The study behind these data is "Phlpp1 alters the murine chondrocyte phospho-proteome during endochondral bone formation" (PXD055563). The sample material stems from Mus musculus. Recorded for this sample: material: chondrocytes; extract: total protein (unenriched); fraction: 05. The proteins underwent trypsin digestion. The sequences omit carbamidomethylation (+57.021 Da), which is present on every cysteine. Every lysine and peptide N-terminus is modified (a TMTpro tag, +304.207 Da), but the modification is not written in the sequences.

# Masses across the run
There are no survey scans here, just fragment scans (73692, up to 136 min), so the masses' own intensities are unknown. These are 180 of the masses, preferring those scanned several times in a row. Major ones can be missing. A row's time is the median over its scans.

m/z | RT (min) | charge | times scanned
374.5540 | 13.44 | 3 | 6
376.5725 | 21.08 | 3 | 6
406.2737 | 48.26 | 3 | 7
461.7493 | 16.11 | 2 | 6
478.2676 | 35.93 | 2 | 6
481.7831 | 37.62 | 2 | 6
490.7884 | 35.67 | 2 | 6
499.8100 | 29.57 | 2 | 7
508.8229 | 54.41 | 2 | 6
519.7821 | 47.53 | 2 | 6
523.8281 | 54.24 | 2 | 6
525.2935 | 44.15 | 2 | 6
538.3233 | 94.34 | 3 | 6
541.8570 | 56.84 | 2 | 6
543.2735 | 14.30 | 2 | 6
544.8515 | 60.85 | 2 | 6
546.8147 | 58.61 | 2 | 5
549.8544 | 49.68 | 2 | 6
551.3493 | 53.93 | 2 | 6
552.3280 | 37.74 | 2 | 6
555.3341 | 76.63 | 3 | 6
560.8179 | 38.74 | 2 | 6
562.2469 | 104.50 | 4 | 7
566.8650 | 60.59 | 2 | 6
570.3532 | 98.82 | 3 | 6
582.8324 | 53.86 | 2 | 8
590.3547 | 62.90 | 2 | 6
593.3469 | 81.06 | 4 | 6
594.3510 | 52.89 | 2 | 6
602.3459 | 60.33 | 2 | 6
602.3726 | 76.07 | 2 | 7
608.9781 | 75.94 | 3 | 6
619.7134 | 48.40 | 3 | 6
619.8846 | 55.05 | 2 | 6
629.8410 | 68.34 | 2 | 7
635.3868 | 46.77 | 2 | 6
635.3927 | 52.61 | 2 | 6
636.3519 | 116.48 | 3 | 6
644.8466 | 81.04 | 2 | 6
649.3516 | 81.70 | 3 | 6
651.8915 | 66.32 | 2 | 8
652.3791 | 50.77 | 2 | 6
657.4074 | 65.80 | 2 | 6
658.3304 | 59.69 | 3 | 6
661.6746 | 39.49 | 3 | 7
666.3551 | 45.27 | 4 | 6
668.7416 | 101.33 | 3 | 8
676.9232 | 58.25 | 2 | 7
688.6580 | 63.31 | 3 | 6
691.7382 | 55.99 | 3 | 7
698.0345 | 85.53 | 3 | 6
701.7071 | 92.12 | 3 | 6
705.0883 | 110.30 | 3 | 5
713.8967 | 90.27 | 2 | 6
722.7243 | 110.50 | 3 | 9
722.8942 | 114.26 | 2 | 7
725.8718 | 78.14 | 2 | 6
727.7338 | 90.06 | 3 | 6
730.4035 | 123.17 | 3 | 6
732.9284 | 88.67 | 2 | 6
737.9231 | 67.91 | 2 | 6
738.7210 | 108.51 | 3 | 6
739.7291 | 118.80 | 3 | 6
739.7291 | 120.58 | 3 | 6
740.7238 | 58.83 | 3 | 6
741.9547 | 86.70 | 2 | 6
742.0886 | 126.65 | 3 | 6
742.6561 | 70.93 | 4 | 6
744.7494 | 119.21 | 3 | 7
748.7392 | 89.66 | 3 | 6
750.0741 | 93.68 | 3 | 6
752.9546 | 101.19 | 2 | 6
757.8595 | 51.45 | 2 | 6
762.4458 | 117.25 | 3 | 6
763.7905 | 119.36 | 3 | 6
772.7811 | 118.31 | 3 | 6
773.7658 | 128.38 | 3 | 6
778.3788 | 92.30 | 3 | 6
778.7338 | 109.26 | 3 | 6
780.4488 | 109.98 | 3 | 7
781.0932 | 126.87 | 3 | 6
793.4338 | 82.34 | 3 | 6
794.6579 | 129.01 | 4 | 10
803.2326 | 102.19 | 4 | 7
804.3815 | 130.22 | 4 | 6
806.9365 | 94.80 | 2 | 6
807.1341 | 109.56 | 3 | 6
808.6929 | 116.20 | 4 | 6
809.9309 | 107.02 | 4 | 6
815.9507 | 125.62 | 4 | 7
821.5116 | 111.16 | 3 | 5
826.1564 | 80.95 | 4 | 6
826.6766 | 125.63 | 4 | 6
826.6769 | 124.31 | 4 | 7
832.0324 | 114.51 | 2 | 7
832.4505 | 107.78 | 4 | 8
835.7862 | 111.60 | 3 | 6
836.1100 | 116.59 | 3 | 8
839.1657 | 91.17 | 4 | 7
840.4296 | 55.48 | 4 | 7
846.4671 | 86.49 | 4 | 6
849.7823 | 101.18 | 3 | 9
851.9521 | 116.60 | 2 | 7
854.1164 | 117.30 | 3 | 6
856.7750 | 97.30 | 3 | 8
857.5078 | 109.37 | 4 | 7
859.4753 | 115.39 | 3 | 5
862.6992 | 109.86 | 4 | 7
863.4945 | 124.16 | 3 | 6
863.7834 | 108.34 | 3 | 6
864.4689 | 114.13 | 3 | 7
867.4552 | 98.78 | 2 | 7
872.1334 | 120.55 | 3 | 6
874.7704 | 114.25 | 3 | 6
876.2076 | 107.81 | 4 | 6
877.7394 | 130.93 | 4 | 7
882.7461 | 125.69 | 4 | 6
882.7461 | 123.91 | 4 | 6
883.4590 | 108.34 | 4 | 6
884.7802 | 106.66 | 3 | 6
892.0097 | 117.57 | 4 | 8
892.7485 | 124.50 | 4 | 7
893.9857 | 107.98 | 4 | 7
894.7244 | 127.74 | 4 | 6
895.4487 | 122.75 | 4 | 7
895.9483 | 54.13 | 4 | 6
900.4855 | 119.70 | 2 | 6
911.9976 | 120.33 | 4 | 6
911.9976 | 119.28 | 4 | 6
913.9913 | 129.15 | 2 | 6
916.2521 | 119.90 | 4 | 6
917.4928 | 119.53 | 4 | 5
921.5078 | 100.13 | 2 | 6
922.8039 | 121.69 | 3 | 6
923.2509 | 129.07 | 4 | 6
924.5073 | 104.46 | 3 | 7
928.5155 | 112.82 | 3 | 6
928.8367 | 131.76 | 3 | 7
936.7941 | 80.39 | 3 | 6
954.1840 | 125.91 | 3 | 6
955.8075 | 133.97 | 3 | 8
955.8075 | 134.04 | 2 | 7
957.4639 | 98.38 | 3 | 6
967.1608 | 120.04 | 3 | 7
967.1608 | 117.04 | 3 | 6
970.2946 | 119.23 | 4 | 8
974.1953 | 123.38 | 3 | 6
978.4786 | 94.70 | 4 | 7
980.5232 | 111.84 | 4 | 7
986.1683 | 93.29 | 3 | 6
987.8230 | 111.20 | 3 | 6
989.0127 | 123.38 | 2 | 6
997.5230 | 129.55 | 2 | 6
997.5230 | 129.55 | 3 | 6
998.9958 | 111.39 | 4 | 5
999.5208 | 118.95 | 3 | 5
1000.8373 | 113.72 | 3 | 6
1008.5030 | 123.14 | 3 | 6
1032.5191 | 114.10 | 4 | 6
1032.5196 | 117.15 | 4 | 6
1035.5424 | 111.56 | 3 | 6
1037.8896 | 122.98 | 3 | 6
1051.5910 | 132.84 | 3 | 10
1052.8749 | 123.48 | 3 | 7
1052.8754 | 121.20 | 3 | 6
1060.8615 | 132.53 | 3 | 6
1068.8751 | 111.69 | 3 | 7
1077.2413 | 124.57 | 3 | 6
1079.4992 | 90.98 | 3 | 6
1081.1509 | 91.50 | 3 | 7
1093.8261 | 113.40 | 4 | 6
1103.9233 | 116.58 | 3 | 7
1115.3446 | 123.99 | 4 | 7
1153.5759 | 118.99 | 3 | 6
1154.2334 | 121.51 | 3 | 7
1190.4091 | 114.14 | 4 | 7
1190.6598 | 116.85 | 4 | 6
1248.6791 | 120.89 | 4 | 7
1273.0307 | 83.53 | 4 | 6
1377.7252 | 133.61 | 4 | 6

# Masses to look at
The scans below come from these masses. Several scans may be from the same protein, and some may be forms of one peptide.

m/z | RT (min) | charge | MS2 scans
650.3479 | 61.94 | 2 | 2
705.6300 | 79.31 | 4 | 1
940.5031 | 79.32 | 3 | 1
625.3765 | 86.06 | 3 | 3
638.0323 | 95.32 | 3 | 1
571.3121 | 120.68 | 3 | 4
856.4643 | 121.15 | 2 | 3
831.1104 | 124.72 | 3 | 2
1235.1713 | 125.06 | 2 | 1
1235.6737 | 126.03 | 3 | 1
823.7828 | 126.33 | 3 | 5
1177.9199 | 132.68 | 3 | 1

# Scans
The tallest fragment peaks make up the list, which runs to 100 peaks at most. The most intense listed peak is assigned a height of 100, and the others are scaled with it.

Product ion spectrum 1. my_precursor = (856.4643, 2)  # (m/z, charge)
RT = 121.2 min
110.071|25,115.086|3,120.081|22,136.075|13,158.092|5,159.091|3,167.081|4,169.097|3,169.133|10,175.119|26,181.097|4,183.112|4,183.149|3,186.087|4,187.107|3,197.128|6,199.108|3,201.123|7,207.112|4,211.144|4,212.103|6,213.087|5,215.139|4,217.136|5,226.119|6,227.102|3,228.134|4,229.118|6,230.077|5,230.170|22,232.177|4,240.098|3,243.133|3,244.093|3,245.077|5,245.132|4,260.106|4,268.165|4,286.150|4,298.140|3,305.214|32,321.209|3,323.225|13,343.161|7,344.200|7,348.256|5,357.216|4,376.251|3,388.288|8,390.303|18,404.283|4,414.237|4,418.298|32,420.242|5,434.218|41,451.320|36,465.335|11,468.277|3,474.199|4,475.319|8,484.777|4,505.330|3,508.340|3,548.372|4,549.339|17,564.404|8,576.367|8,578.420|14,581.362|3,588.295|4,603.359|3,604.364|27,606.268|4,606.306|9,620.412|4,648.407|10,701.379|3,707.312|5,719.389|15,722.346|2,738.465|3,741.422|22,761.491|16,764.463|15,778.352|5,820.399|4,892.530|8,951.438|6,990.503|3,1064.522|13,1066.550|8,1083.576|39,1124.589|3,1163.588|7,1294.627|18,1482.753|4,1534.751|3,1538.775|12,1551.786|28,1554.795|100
Rank 1: IMVLMLTGDMQR - 99%
Matched peaks: y1 at 175.119; y3 at 434.218; y5 at 606.268; y6 at 707.312; y7 at 820.399; y8 at 951.438; y9 at 1064.522; y10 at 1163.588; y11 at 1294.627; b1 at 418.298; b2 at 549.339; b3 at 648.407; b4 at 761.491; b5 at 892.530; y1-NH3 at 158.092; y2-NH3 at 286.150; a1 at 390.303; a3 at 620.412; int. MVL at 344.200; cleaved tag at 305.214

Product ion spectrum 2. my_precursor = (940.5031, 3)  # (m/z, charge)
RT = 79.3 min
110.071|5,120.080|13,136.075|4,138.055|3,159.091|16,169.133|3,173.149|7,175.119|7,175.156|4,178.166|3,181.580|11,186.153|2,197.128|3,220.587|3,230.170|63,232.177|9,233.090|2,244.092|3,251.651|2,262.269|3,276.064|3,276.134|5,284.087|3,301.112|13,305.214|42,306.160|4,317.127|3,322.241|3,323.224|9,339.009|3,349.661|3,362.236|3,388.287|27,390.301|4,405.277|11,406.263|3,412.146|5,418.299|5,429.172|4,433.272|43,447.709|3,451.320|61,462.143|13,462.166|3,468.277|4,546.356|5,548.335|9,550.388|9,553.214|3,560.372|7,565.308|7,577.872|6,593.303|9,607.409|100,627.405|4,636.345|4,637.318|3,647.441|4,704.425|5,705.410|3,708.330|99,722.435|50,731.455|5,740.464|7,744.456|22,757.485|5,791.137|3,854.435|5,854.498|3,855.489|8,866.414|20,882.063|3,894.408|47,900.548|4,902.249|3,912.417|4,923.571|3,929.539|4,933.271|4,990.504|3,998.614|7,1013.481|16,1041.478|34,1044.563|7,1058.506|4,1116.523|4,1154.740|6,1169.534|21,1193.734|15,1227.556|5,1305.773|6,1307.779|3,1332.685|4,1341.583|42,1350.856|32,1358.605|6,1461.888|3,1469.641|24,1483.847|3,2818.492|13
Rank 1: QCDWFQGDQPVKN[+0.9840]GVK - 99%
Matched peaks: y1 at 451.320; y2 at 550.388; y3 at 607.409; y4 at 722.435; y5 at 1154.740; y5 2+ at 577.872; y6 2+ at 627.405; y7 at 1350.856; b1 at 433.272; b2 at 593.303; b3 at 708.330; b4 at 894.408; b5 at 1041.478; b6 at 1169.534; b8 at 1341.583; b9 at 1469.641; y4-H2O at 704.425; y4-NH3 at 705.410; y8-NH3 at 1461.888; y8-NH3 2+ at 731.455; a1 at 405.277; a2 at 565.308; a4 at 866.414; a5 at 1013.481; int. PV-CO at 169.133; int. PV at 197.128; int. DQ at 244.092; int. CD at 276.064; int. FQ at 276.134; int. QGD at 301.112; int. QGDQ at 429.172; int. CDW at 462.143; int. KN[+0.9840] at 548.335; int. PVKN[+0.9840] at 744.456; int. QPVK at 757.485; int. PVKN[+0.9840]GV at 900.548; F immonium at 120.080; W immonium at 159.091; cleaved tag at 305.214

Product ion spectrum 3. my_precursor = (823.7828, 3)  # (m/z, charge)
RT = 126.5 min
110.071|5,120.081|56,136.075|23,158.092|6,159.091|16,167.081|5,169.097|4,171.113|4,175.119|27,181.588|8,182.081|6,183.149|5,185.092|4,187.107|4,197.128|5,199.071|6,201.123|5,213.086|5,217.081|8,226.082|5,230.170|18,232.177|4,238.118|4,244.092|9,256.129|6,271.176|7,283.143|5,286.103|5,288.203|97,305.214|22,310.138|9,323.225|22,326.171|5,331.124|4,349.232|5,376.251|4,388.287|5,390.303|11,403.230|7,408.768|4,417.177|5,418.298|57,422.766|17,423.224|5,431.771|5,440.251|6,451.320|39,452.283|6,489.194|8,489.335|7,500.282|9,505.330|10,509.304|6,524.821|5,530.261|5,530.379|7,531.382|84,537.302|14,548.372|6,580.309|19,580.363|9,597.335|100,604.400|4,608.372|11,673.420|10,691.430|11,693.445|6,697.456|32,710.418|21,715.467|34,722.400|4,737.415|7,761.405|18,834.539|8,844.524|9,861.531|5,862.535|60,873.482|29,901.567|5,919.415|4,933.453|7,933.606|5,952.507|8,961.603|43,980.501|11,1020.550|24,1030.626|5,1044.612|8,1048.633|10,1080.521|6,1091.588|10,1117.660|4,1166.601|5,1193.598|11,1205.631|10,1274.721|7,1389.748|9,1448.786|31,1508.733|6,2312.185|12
Rank 1: LLPSFVSSENAFYLPPDLR - 99%
Matched peaks: y1 at 175.119; y2 at 288.203; y3 at 403.230; y4 at 500.282; y5 at 597.335; y6 at 710.418; y7 at 873.482; y8 at 1020.550; y9 at 1091.588; y10 at 1205.631; y13 at 1508.733; b1 at 418.298; b2 at 531.382; b4 at 715.467; b5 at 862.535; b6 at 961.603; b7 at 1048.633; y1-NH3 at 158.092; y2-NH3 at 271.176; y5-NH3 at 580.309; b4-H2O at 697.456; b5-H2O at 844.524; b7-H2O at 1030.626; b8-H2O at 1117.660; a1 at 390.303; a5 at 834.539; a6 at 933.606; int. PS-H2O at 167.081; int. VS-H2O at 169.097; int. PS at 185.092; int. VS at 187.107; int. SE-H2O at 199.071; int. PD at 213.086; int. SE at 217.081; int. EN-H2O at 226.082; int. EN at 244.092; int. PPD at 310.138; int. PDL at 326.171; int. SEN at 331.124; int. LPPD at 423.224; F immonium at 120.081; Y immonium at 136.075; cleaved tag at 305.214

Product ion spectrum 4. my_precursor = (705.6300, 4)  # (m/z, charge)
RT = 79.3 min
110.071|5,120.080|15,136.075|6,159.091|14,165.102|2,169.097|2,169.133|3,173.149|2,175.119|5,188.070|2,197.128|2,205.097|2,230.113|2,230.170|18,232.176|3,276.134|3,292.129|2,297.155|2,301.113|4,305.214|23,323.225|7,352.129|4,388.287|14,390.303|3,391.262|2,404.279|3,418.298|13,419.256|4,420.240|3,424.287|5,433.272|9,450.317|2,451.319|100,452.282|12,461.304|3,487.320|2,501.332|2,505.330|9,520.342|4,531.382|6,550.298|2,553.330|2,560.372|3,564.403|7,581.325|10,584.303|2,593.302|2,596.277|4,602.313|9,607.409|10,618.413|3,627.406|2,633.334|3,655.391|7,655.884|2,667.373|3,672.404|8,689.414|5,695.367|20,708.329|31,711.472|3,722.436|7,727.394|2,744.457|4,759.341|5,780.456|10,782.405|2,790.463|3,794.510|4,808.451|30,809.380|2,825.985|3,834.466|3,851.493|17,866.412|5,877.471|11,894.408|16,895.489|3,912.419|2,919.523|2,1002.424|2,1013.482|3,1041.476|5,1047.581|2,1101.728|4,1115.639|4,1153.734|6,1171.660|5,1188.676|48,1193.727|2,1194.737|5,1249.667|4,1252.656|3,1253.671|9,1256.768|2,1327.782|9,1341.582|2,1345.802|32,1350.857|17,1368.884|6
The same neutral mass as scan 2, at another charge and at about the same time. Shared peaks include that scan's b4, b5, b8, y1, y3, y4, y6 2+ and y7.
Rank 1: QCDWFQGDQPVKN[+0.9840]GVK - 99%
Matched peaks: y1 at 451.319; y3 at 607.409; y4 at 722.436; y6 2+ at 627.406; y7 at 1350.857; y10 2+ at 825.985; b1 at 433.272; b2 at 593.302; b3 at 708.329; b4 at 894.408; b5 at 1041.476; b8 at 1341.582; y13-H2O 2+ at 1047.581; a4 at 866.412; a5 at 1013.482; int. QGD at 301.113; int. PVKN[+0.9840] at 744.457; F immonium at 120.080; W immonium at 159.091; cleaved tag at 305.214

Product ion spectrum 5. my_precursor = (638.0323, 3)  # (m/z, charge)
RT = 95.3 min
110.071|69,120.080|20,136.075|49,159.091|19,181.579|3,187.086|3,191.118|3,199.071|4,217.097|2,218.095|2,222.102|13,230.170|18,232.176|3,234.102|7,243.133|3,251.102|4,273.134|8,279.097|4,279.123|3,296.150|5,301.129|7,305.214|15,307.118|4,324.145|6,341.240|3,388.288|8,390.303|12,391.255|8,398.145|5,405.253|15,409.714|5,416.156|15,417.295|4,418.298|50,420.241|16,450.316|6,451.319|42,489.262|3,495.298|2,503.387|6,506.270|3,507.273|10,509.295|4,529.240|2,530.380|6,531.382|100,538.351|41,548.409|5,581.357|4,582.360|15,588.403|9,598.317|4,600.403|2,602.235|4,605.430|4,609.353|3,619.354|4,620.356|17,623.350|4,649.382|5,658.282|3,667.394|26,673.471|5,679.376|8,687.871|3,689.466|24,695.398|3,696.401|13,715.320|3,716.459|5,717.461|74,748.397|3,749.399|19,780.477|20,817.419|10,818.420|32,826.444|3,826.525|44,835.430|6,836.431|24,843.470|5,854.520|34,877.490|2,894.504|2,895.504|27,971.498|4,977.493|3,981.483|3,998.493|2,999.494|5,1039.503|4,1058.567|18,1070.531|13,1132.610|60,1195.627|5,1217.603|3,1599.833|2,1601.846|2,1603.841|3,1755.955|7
Rank 1: LLWHYDLESK - 99%
Matched peaks: y1 at 451.319; y2 at 538.351; y3 at 667.394; y4 at 780.477; y5 at 895.504; y6 at 1058.567; y7 at 1195.627; y7 2+ at 598.317; b1 at 418.298; b2 at 531.382; b3 at 717.461; b4 at 854.520; b5 2+ at 509.295; b6 at 1132.610; b7 2+ at 623.350; b8 2+ at 687.871; y3-H2O at 649.382; y5-H2O at 877.490; a1 at 390.303; a2 at 503.387; a3 at 689.466; a4 at 826.525; int. LE at 243.133; int. YD-CO at 251.102; int. HY-CO at 273.134; int. YD at 279.097; int. WH-CO at 296.150; int. HY at 301.129; int. WH at 324.145; int. HYD at 416.156; int. HYDL at 529.240; int. WHYD at 602.235; H immonium at 110.071; Y immonium at 136.075; W immonium at 159.091; cleaved tag at 305.214

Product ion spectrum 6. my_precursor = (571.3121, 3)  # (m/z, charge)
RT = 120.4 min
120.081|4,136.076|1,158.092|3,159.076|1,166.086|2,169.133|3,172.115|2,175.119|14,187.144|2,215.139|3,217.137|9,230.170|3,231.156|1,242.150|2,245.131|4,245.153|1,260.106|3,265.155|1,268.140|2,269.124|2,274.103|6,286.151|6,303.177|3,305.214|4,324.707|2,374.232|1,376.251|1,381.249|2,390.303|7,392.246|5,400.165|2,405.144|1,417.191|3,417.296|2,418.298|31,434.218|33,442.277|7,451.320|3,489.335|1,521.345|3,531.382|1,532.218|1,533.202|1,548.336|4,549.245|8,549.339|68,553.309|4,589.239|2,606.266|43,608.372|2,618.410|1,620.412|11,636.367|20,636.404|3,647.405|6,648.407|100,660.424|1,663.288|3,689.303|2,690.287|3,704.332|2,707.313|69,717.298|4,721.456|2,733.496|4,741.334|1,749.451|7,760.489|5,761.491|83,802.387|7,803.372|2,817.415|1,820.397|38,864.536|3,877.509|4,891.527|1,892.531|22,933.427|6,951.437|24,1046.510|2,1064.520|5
Same neutral mass as scan 1, at another charge. Recurring here: scan 1's b5, y1, y3, y5, y6, y7, y8 and y9.
Rank 1: IMVLMLTGDMQR - 99%
Matched peaks: y1 at 175.119; y2 at 303.177; y3 at 434.218; y4 at 549.245; y5 at 606.266; y6 at 707.313; y7 at 820.397; y8 at 951.437; y9 at 1064.520; b1 at 418.298; b2 at 549.339; b3 at 648.407; b4 at 761.491; b5 at 892.531; y1-NH3 at 158.092; y2-NH3 at 286.151; y3-NH3 at 417.191; y4-NH3 at 532.218; y5-NH3 at 589.239; y6-H2O at 689.303; y6-NH3 at 690.287; y7-H2O at 802.387; y7-NH3 at 803.372; y8-H2O at 933.427; y9-H2O at 1046.510; a1 at 390.303; a2 at 521.345; a3 at 620.412; a4 at 733.496; a5 at 864.536; int. TG at 159.076; int. LT-CO at 187.144; int. LT at 215.139; int. LM-CO at 217.137; int. LM at 245.131; int. MQ at 260.106; int. TGD at 274.103; int. TGDM at 405.144; cleaved tag at 305.214

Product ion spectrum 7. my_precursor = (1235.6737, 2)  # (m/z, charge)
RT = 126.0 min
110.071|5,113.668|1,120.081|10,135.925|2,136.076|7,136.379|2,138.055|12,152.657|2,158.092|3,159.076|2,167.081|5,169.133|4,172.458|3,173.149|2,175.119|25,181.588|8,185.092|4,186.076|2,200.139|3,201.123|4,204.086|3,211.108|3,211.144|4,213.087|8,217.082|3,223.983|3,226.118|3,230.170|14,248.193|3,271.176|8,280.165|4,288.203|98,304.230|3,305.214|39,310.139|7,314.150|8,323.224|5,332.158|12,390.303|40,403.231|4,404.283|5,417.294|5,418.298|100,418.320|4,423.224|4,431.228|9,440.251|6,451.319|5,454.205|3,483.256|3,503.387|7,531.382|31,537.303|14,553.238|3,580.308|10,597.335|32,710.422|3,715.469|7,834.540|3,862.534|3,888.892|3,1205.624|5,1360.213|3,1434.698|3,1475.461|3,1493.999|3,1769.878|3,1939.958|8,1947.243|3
Rank 1: LLPSFVSSENAFYLPPDLR picked at isotope +1 - 99%
Matched peaks: y1 at 175.119; y2 at 288.203; y3 at 403.231; y5 at 597.335; y6 at 710.422; y10 at 1205.624; b1 at 418.298; b2 at 531.382; b4 at 715.469; b5 at 862.534; y1-NH3 at 158.092; y2-NH3 at 271.176; y4-NH3 at 483.256; y5-NH3 at 580.308; a1 at 390.303; a2 at 503.387; a5 at 834.540; int. PS-H2O at 167.081; int. PS at 185.092; int. LP at 211.144; int. PD at 213.087; int. SE at 217.082; int. PPD at 310.139; int. PSF-H2O at 314.150; int. PSF at 332.158; int. LPPD at 423.224; int. PSFV at 431.228; F immonium at 120.081; Y immonium at 136.076; cleaved tag at 305.214

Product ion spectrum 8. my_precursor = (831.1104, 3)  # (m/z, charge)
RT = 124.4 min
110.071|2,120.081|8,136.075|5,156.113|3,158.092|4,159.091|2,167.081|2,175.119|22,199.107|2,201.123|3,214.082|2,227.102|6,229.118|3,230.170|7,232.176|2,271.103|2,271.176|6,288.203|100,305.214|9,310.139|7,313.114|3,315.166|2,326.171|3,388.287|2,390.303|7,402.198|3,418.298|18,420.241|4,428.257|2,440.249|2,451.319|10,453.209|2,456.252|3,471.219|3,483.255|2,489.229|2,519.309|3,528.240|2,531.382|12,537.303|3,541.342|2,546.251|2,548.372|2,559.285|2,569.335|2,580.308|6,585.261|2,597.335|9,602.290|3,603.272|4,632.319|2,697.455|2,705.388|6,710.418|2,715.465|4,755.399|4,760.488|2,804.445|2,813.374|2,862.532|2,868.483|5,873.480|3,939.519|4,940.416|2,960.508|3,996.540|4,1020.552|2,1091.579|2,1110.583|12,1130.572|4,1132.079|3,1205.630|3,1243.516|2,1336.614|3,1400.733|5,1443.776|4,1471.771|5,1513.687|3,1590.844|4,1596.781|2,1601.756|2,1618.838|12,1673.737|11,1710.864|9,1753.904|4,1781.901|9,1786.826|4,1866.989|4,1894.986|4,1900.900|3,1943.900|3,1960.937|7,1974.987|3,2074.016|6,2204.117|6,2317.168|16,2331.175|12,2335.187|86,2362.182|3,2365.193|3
Against scan 3, the neutral mass is about 21.98 Da heavier. Shared peaks include that scan's y1, y2, y5, y6, y7, y8, y9 and y10.
Rank 1: LLPSFVSSENAFYLPPDLR and a sodium ion in place of a proton (+21.982 Da), position not fixed by the fragments - 90%
Matched peaks: y1 at 175.119; y2 at 288.203; y5 at 597.335; y6 at 710.418; y7 at 873.480; y8 at 1020.552; y9 at 1091.579; y10 at 1205.630; y17 at 1960.937; y18 at 2074.016; b1 at 418.298; b2 at 531.382; b4 at 715.465; b5 at 862.532; b10 at 1400.733; b11 at 1471.771; b12 at 1618.838; b13 at 1781.901; b14 at 1894.986; b17 at 2204.117; y1-NH3 at 158.092; y2-NH3 at 271.176; y4-NH3 at 483.255; y5-NH3 at 580.308; y13-NH3 at 1513.687; y17-NH3 at 1943.900; b4-H2O at 697.455; a1 at 390.303; a11 at 1443.776; a12 at 1590.844; a13 at 1753.904; a14 at 1866.989; int. DL-CO at 201.123; int. DL at 229.118; int. PPD at 310.139; int. PDL at 326.171; F immonium at 120.081; Y immonium at 136.075; cleaved tag at 305.214

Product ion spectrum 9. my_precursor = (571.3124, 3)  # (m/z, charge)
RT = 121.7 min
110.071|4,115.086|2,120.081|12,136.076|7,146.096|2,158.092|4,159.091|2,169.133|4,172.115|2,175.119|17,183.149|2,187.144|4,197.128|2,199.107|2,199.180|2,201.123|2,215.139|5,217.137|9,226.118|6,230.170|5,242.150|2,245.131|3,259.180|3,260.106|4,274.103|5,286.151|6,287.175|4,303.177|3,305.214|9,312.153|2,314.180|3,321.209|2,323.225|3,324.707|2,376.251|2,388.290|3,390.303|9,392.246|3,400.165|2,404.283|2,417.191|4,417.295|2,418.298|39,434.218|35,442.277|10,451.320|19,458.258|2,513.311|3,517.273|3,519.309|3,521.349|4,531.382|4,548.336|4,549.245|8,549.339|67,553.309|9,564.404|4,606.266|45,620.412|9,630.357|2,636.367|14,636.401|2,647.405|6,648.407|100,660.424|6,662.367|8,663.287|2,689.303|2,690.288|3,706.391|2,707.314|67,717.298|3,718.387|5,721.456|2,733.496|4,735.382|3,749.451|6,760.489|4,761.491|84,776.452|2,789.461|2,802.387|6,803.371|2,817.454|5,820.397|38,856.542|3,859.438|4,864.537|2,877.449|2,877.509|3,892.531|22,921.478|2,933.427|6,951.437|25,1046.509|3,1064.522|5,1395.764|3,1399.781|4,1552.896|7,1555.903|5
Same precursor as scan 6. The peaks in common include scan 6's y2, y3, y4, y5, y6, y7, y8 and y9.
Rank 1: IMVLMLTGDMQR - 99%
Matched peaks: y1 at 175.119; y2 at 303.177; y3 at 434.218; y4 at 549.245; y5 at 606.266; y6 at 707.314; y7 at 820.397; y8 at 951.437; y9 at 1064.522; b1 at 418.298; b2 at 549.339; b3 at 648.407; b4 at 761.491; b5 at 892.531; y1-NH3 at 158.092; y2-NH3 at 286.151; y3-NH3 at 417.191; y6-H2O at 689.303; y6-NH3 at 690.288; y7-H2O at 802.387; y7-NH3 at 803.371; y8-H2O at 933.427; y9-H2O at 1046.509; a1 at 390.303; a2 at 521.349; a3 at 620.412; a4 at 733.496; a5 at 864.537; int. LT-CO at 187.144; int. LT-H2O at 197.128; int. LT at 215.139; int. LM-CO at 217.137; int. LM at 245.131; int. MQ at 260.106; int. TGD at 274.103; cleaved tag at 305.214

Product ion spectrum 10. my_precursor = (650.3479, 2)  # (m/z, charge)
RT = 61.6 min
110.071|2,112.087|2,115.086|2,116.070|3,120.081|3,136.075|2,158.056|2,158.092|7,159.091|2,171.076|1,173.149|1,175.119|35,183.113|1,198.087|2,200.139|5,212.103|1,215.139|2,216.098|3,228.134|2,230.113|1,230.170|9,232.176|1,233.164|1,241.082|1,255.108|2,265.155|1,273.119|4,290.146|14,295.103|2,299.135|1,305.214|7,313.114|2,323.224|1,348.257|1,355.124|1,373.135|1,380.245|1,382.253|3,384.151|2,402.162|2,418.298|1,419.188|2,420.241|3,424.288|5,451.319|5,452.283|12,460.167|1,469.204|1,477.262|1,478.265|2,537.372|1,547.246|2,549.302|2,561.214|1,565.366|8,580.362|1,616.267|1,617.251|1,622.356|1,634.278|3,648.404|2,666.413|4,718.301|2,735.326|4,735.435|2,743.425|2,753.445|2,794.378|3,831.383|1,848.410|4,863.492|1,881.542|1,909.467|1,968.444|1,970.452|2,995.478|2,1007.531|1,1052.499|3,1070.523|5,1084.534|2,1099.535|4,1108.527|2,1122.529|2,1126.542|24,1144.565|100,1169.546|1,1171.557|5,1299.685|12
Rank 1: FLTSQEDR - 99%
Matched peaks: y1 at 175.119; y2 at 290.146; y3 at 419.188; y4 at 547.246; y5 at 634.278; y6 at 735.326; y7 at 848.410; b1 at 452.283; b2 at 565.366; b3 at 666.413; b4 at 753.445; y1-NH3 at 158.092; y2-NH3 at 273.119; y3-NH3 at 402.162; y5-H2O at 616.267; y5-NH3 at 617.251; y6-NH3 at 718.301; y7-NH3 at 831.383; b3-H2O at 648.404; b4-H2O at 735.435; b5-H2O at 863.492; a1 at 424.288; a2 at 537.372; precursor at 1299.685; int. QED-H2O at 355.124; int. QED at 373.135; int. SQED at 460.167; R-NH3 immonium at 112.087; F immonium at 120.081; cleaved tag at 305.214

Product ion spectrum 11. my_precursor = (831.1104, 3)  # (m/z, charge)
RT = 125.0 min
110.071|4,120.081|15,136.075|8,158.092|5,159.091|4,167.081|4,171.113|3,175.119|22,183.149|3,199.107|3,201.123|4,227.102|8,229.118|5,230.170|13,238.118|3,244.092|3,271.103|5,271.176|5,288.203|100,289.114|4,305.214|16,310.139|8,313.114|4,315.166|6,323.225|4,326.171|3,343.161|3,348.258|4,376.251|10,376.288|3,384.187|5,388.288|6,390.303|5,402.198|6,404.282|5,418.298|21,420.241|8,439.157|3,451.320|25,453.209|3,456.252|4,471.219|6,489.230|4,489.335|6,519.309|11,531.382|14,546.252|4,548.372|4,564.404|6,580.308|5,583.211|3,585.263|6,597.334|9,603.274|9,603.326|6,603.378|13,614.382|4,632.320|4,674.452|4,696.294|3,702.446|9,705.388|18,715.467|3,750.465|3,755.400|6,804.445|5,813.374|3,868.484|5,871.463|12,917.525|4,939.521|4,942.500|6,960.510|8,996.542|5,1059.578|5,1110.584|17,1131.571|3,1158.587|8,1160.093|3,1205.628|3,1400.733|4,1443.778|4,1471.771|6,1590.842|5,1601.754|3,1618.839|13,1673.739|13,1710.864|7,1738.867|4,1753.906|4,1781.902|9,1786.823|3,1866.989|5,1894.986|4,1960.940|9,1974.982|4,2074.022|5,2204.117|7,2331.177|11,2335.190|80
The same precursor as scan 8. Shared peaks include that scan's b14, b17, y1, y2, y5, y10, y17 and y18.
Rank 1: LLPSFVSSENAFYLPPDLR + a sodium ion in place of a proton (+21.982 Da) (site open) - 90%
Matched peaks: y1 at 175.119; y2 at 288.203; y5 at 597.334; y10 at 1205.628; y17 at 1960.940; y18 at 2074.022; b1 at 418.298; b2 at 531.382; b4 at 715.467; b10 at 1400.733; b11 at 1471.771; b12 at 1618.839; b13 at 1781.902; b14 at 1894.986; b17 at 2204.117; y1-NH3 at 158.092; y2-NH3 at 271.176; y5-NH3 at 580.308; a1 at 390.303; a11 at 1443.778; a12 at 1590.842; a13 at 1753.906; a14 at 1866.989; int. PPD at 310.139; int. PDL at 326.171; F immonium at 120.081; Y immonium at 136.075; cleaved tag at 305.214

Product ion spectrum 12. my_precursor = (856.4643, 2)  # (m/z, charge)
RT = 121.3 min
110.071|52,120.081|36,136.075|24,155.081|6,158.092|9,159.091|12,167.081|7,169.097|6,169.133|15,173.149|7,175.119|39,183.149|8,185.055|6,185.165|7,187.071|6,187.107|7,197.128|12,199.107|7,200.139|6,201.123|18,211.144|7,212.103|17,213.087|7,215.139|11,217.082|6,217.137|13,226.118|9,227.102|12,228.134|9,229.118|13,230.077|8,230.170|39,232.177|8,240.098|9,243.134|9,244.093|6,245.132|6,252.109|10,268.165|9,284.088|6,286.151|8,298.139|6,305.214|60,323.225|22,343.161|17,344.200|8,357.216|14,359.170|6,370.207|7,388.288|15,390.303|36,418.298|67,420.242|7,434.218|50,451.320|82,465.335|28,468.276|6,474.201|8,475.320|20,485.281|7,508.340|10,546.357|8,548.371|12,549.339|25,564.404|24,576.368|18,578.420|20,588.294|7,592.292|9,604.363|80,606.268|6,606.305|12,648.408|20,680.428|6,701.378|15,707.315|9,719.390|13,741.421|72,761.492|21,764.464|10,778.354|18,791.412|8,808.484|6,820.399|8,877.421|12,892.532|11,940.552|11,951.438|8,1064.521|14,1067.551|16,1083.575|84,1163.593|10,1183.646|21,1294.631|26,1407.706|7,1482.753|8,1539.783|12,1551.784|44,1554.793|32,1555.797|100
The same precursor as scan 1 and at about the same time. Recurring here: that scan's y3, y5, y6, y7, y8, y9, y10 and y11.
Rank 1: IMVLMLTGDMQR - 99%
Matched peaks: y1 at 175.119; y3 at 434.218; y5 at 606.268; y6 at 707.315; y7 at 820.399; y8 at 951.438; y9 at 1064.521; y10 at 1163.593; y11 at 1294.631; b1 at 418.298; b2 at 549.339; b3 at 648.408; b4 at 761.492; b5 at 892.532; y1-NH3 at 158.092; y2-NH3 at 286.151; a1 at 390.303; int. MVL at 344.200; cleaved tag at 305.214

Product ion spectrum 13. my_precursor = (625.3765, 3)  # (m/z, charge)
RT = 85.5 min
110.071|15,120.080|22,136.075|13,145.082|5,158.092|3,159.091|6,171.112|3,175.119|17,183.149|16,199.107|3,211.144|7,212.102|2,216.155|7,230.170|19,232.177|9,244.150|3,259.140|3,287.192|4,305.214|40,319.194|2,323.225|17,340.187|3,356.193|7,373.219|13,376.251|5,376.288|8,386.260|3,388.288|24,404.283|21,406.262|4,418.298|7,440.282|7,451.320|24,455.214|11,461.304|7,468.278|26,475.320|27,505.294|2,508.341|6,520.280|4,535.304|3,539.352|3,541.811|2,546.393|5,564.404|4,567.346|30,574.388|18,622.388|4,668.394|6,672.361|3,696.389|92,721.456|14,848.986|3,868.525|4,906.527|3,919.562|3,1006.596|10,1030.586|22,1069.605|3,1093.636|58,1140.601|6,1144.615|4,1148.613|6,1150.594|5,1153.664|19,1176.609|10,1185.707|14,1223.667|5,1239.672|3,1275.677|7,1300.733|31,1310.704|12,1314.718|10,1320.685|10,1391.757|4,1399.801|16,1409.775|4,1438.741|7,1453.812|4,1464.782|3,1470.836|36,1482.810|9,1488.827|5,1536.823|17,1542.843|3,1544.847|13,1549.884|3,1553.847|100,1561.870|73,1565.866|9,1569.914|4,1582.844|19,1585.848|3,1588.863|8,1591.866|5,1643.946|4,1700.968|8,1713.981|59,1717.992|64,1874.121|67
Rank 1: VAVFFSNKPTR - 99%
Matched peaks: y1 at 175.119; y3 at 373.219; y5 at 919.562; y6 at 1006.596; y7 at 1153.664; y8 at 1300.733; y9 at 1399.801; y10 at 1470.836; b1 at 404.283; b2 at 475.320; b3 at 574.388; b4 at 721.456; b5 at 868.525; b7 at 1069.605; y1-NH3 at 158.092; y2-NH3 at 259.140; y3-NH3 at 356.193; y10-NH3 at 1453.812; a1 at 376.288; a3 at 546.393; precursor at 1874.121; F immonium at 120.080; cleaved tag at 305.214

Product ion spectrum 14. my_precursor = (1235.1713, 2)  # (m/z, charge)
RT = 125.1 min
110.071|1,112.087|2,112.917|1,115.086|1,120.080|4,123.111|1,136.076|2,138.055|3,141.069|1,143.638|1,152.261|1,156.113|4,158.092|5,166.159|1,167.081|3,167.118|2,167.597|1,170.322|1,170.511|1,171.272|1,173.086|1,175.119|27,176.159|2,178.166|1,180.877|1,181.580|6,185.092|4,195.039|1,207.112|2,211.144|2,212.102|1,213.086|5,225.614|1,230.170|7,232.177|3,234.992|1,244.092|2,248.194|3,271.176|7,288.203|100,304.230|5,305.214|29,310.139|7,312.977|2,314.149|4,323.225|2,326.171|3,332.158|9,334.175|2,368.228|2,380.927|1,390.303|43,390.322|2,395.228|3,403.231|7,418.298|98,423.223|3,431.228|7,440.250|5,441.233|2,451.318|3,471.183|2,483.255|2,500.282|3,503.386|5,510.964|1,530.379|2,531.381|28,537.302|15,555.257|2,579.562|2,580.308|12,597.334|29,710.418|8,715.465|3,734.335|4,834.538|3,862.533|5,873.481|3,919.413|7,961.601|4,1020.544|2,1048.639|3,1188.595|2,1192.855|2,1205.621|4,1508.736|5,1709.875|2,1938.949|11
The same neutral mass as scan 3, in a different charge state. Shared peaks include scan 3's y3, y4, y5, y6, y7, y8, y10 and y13.
Rank 1: LLPSFVSSENAFYLPPDLR - 99%
Matched peaks: y1 at 175.119; y2 at 288.203; y3 at 403.231; y4 at 500.282; y5 at 597.334; y6 at 710.418; y7 at 873.481; y8 at 1020.544; y10 at 1205.621; y13 at 1508.736; y17 at 1938.949; b1 at 418.298; b2 at 531.381; b4 at 715.465; b5 at 862.533; b6 at 961.601; b7 at 1048.639; y1-NH3 at 158.092; y2-NH3 at 271.176; y4-NH3 at 483.255; y5-NH3 at 580.308; y10-NH3 at 1188.595; a1 at 390.303; a2 at 503.386; a5 at 834.538; int. PS-H2O at 167.081; int. PS at 185.092; int. LP at 211.144; int. PD at 213.086; int. EN at 244.092; int. PPD at 310.139; int. PSF-H2O at 314.149; int. PDL at 326.171; int. PSF at 332.158; int. SFV at 334.175; int. LPPD at 423.223; int. PSFV at 431.228; R-NH3 immonium at 112.087; F immonium at 120.080; Y immonium at 136.076; cleaved tag at 305.214

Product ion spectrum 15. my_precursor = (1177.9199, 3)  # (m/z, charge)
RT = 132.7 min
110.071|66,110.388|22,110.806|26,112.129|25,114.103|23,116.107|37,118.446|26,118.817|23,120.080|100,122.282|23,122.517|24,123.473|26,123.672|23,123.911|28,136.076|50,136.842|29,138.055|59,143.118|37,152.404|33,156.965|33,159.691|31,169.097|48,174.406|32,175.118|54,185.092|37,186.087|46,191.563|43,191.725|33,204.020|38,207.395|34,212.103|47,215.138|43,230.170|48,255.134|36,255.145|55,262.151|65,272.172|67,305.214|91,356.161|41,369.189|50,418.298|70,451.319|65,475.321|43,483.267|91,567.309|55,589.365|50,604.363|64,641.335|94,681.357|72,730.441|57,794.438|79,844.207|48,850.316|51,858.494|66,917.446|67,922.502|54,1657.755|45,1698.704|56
Rank 1: M[+15.9949]TQLQGTM[+15.9949]GLGNAIEYTIENIFESAPNPR - 90%
Matched peaks: y1 at 175.118; y2 at 272.172; y4 at 483.267; y6 at 641.335; y8 at 917.446; b3 at 681.357; b4 at 794.438; b5 at 922.502; y2-NH3 at 255.145; y3-NH3 at 369.189; b4-CH4SO at 730.441; b5-CH4SO at 858.494; F immonium at 120.080; Y immonium at 136.076; cleaved tag at 305.214

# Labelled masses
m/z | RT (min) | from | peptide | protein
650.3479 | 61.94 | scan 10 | FLTSQEDR | Col6a3
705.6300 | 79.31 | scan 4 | QCDWFQGDQPVKN[+0.9840]GVK | Col6a3
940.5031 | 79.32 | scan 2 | QCDWFQGDQPVKN[+0.9840]GVK | Col6a3
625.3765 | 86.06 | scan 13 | VAVFFSNKPTR | Col6a3
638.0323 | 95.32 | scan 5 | LLWHYDLESK | Col6a3
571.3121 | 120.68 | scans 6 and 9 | IMVLMLTGDMQR | Col6a3
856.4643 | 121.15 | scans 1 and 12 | IMVLMLTGDMQR | Col6a3
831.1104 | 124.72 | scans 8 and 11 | LLPSFVSSENAFYLPPDLR + a sodium ion in place of a proton (+21.982 Da) (site open) | Col6a3
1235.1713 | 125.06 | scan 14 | LLPSFVSSENAFYLPPDLR | Col6a3
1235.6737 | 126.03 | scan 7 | LLPSFVSSENAFYLPPDLR picked at isotope +1 | Col6a3
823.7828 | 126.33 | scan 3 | LLPSFVSSENAFYLPPDLR | Col6a3
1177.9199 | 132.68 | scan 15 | M[+15.9949]TQLQGTM[+15.9949]GLGNAIEYTIENIFESAPNPR | Col6a3

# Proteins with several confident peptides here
- Scans 1, 2, 3, 4, 5, 6, 7, 8, 9, 10, 11, 12, 13, 14 and 15: 7 peptides of Collagen alpha-3(VI) chain (Col6a3, E9PWQ3). These scans cover residues 2508-2518, 2539-2546, 2703-2731, 2735-2746, 2812-2830, 2832-2847 and 3242-3251 of its 3284 residues.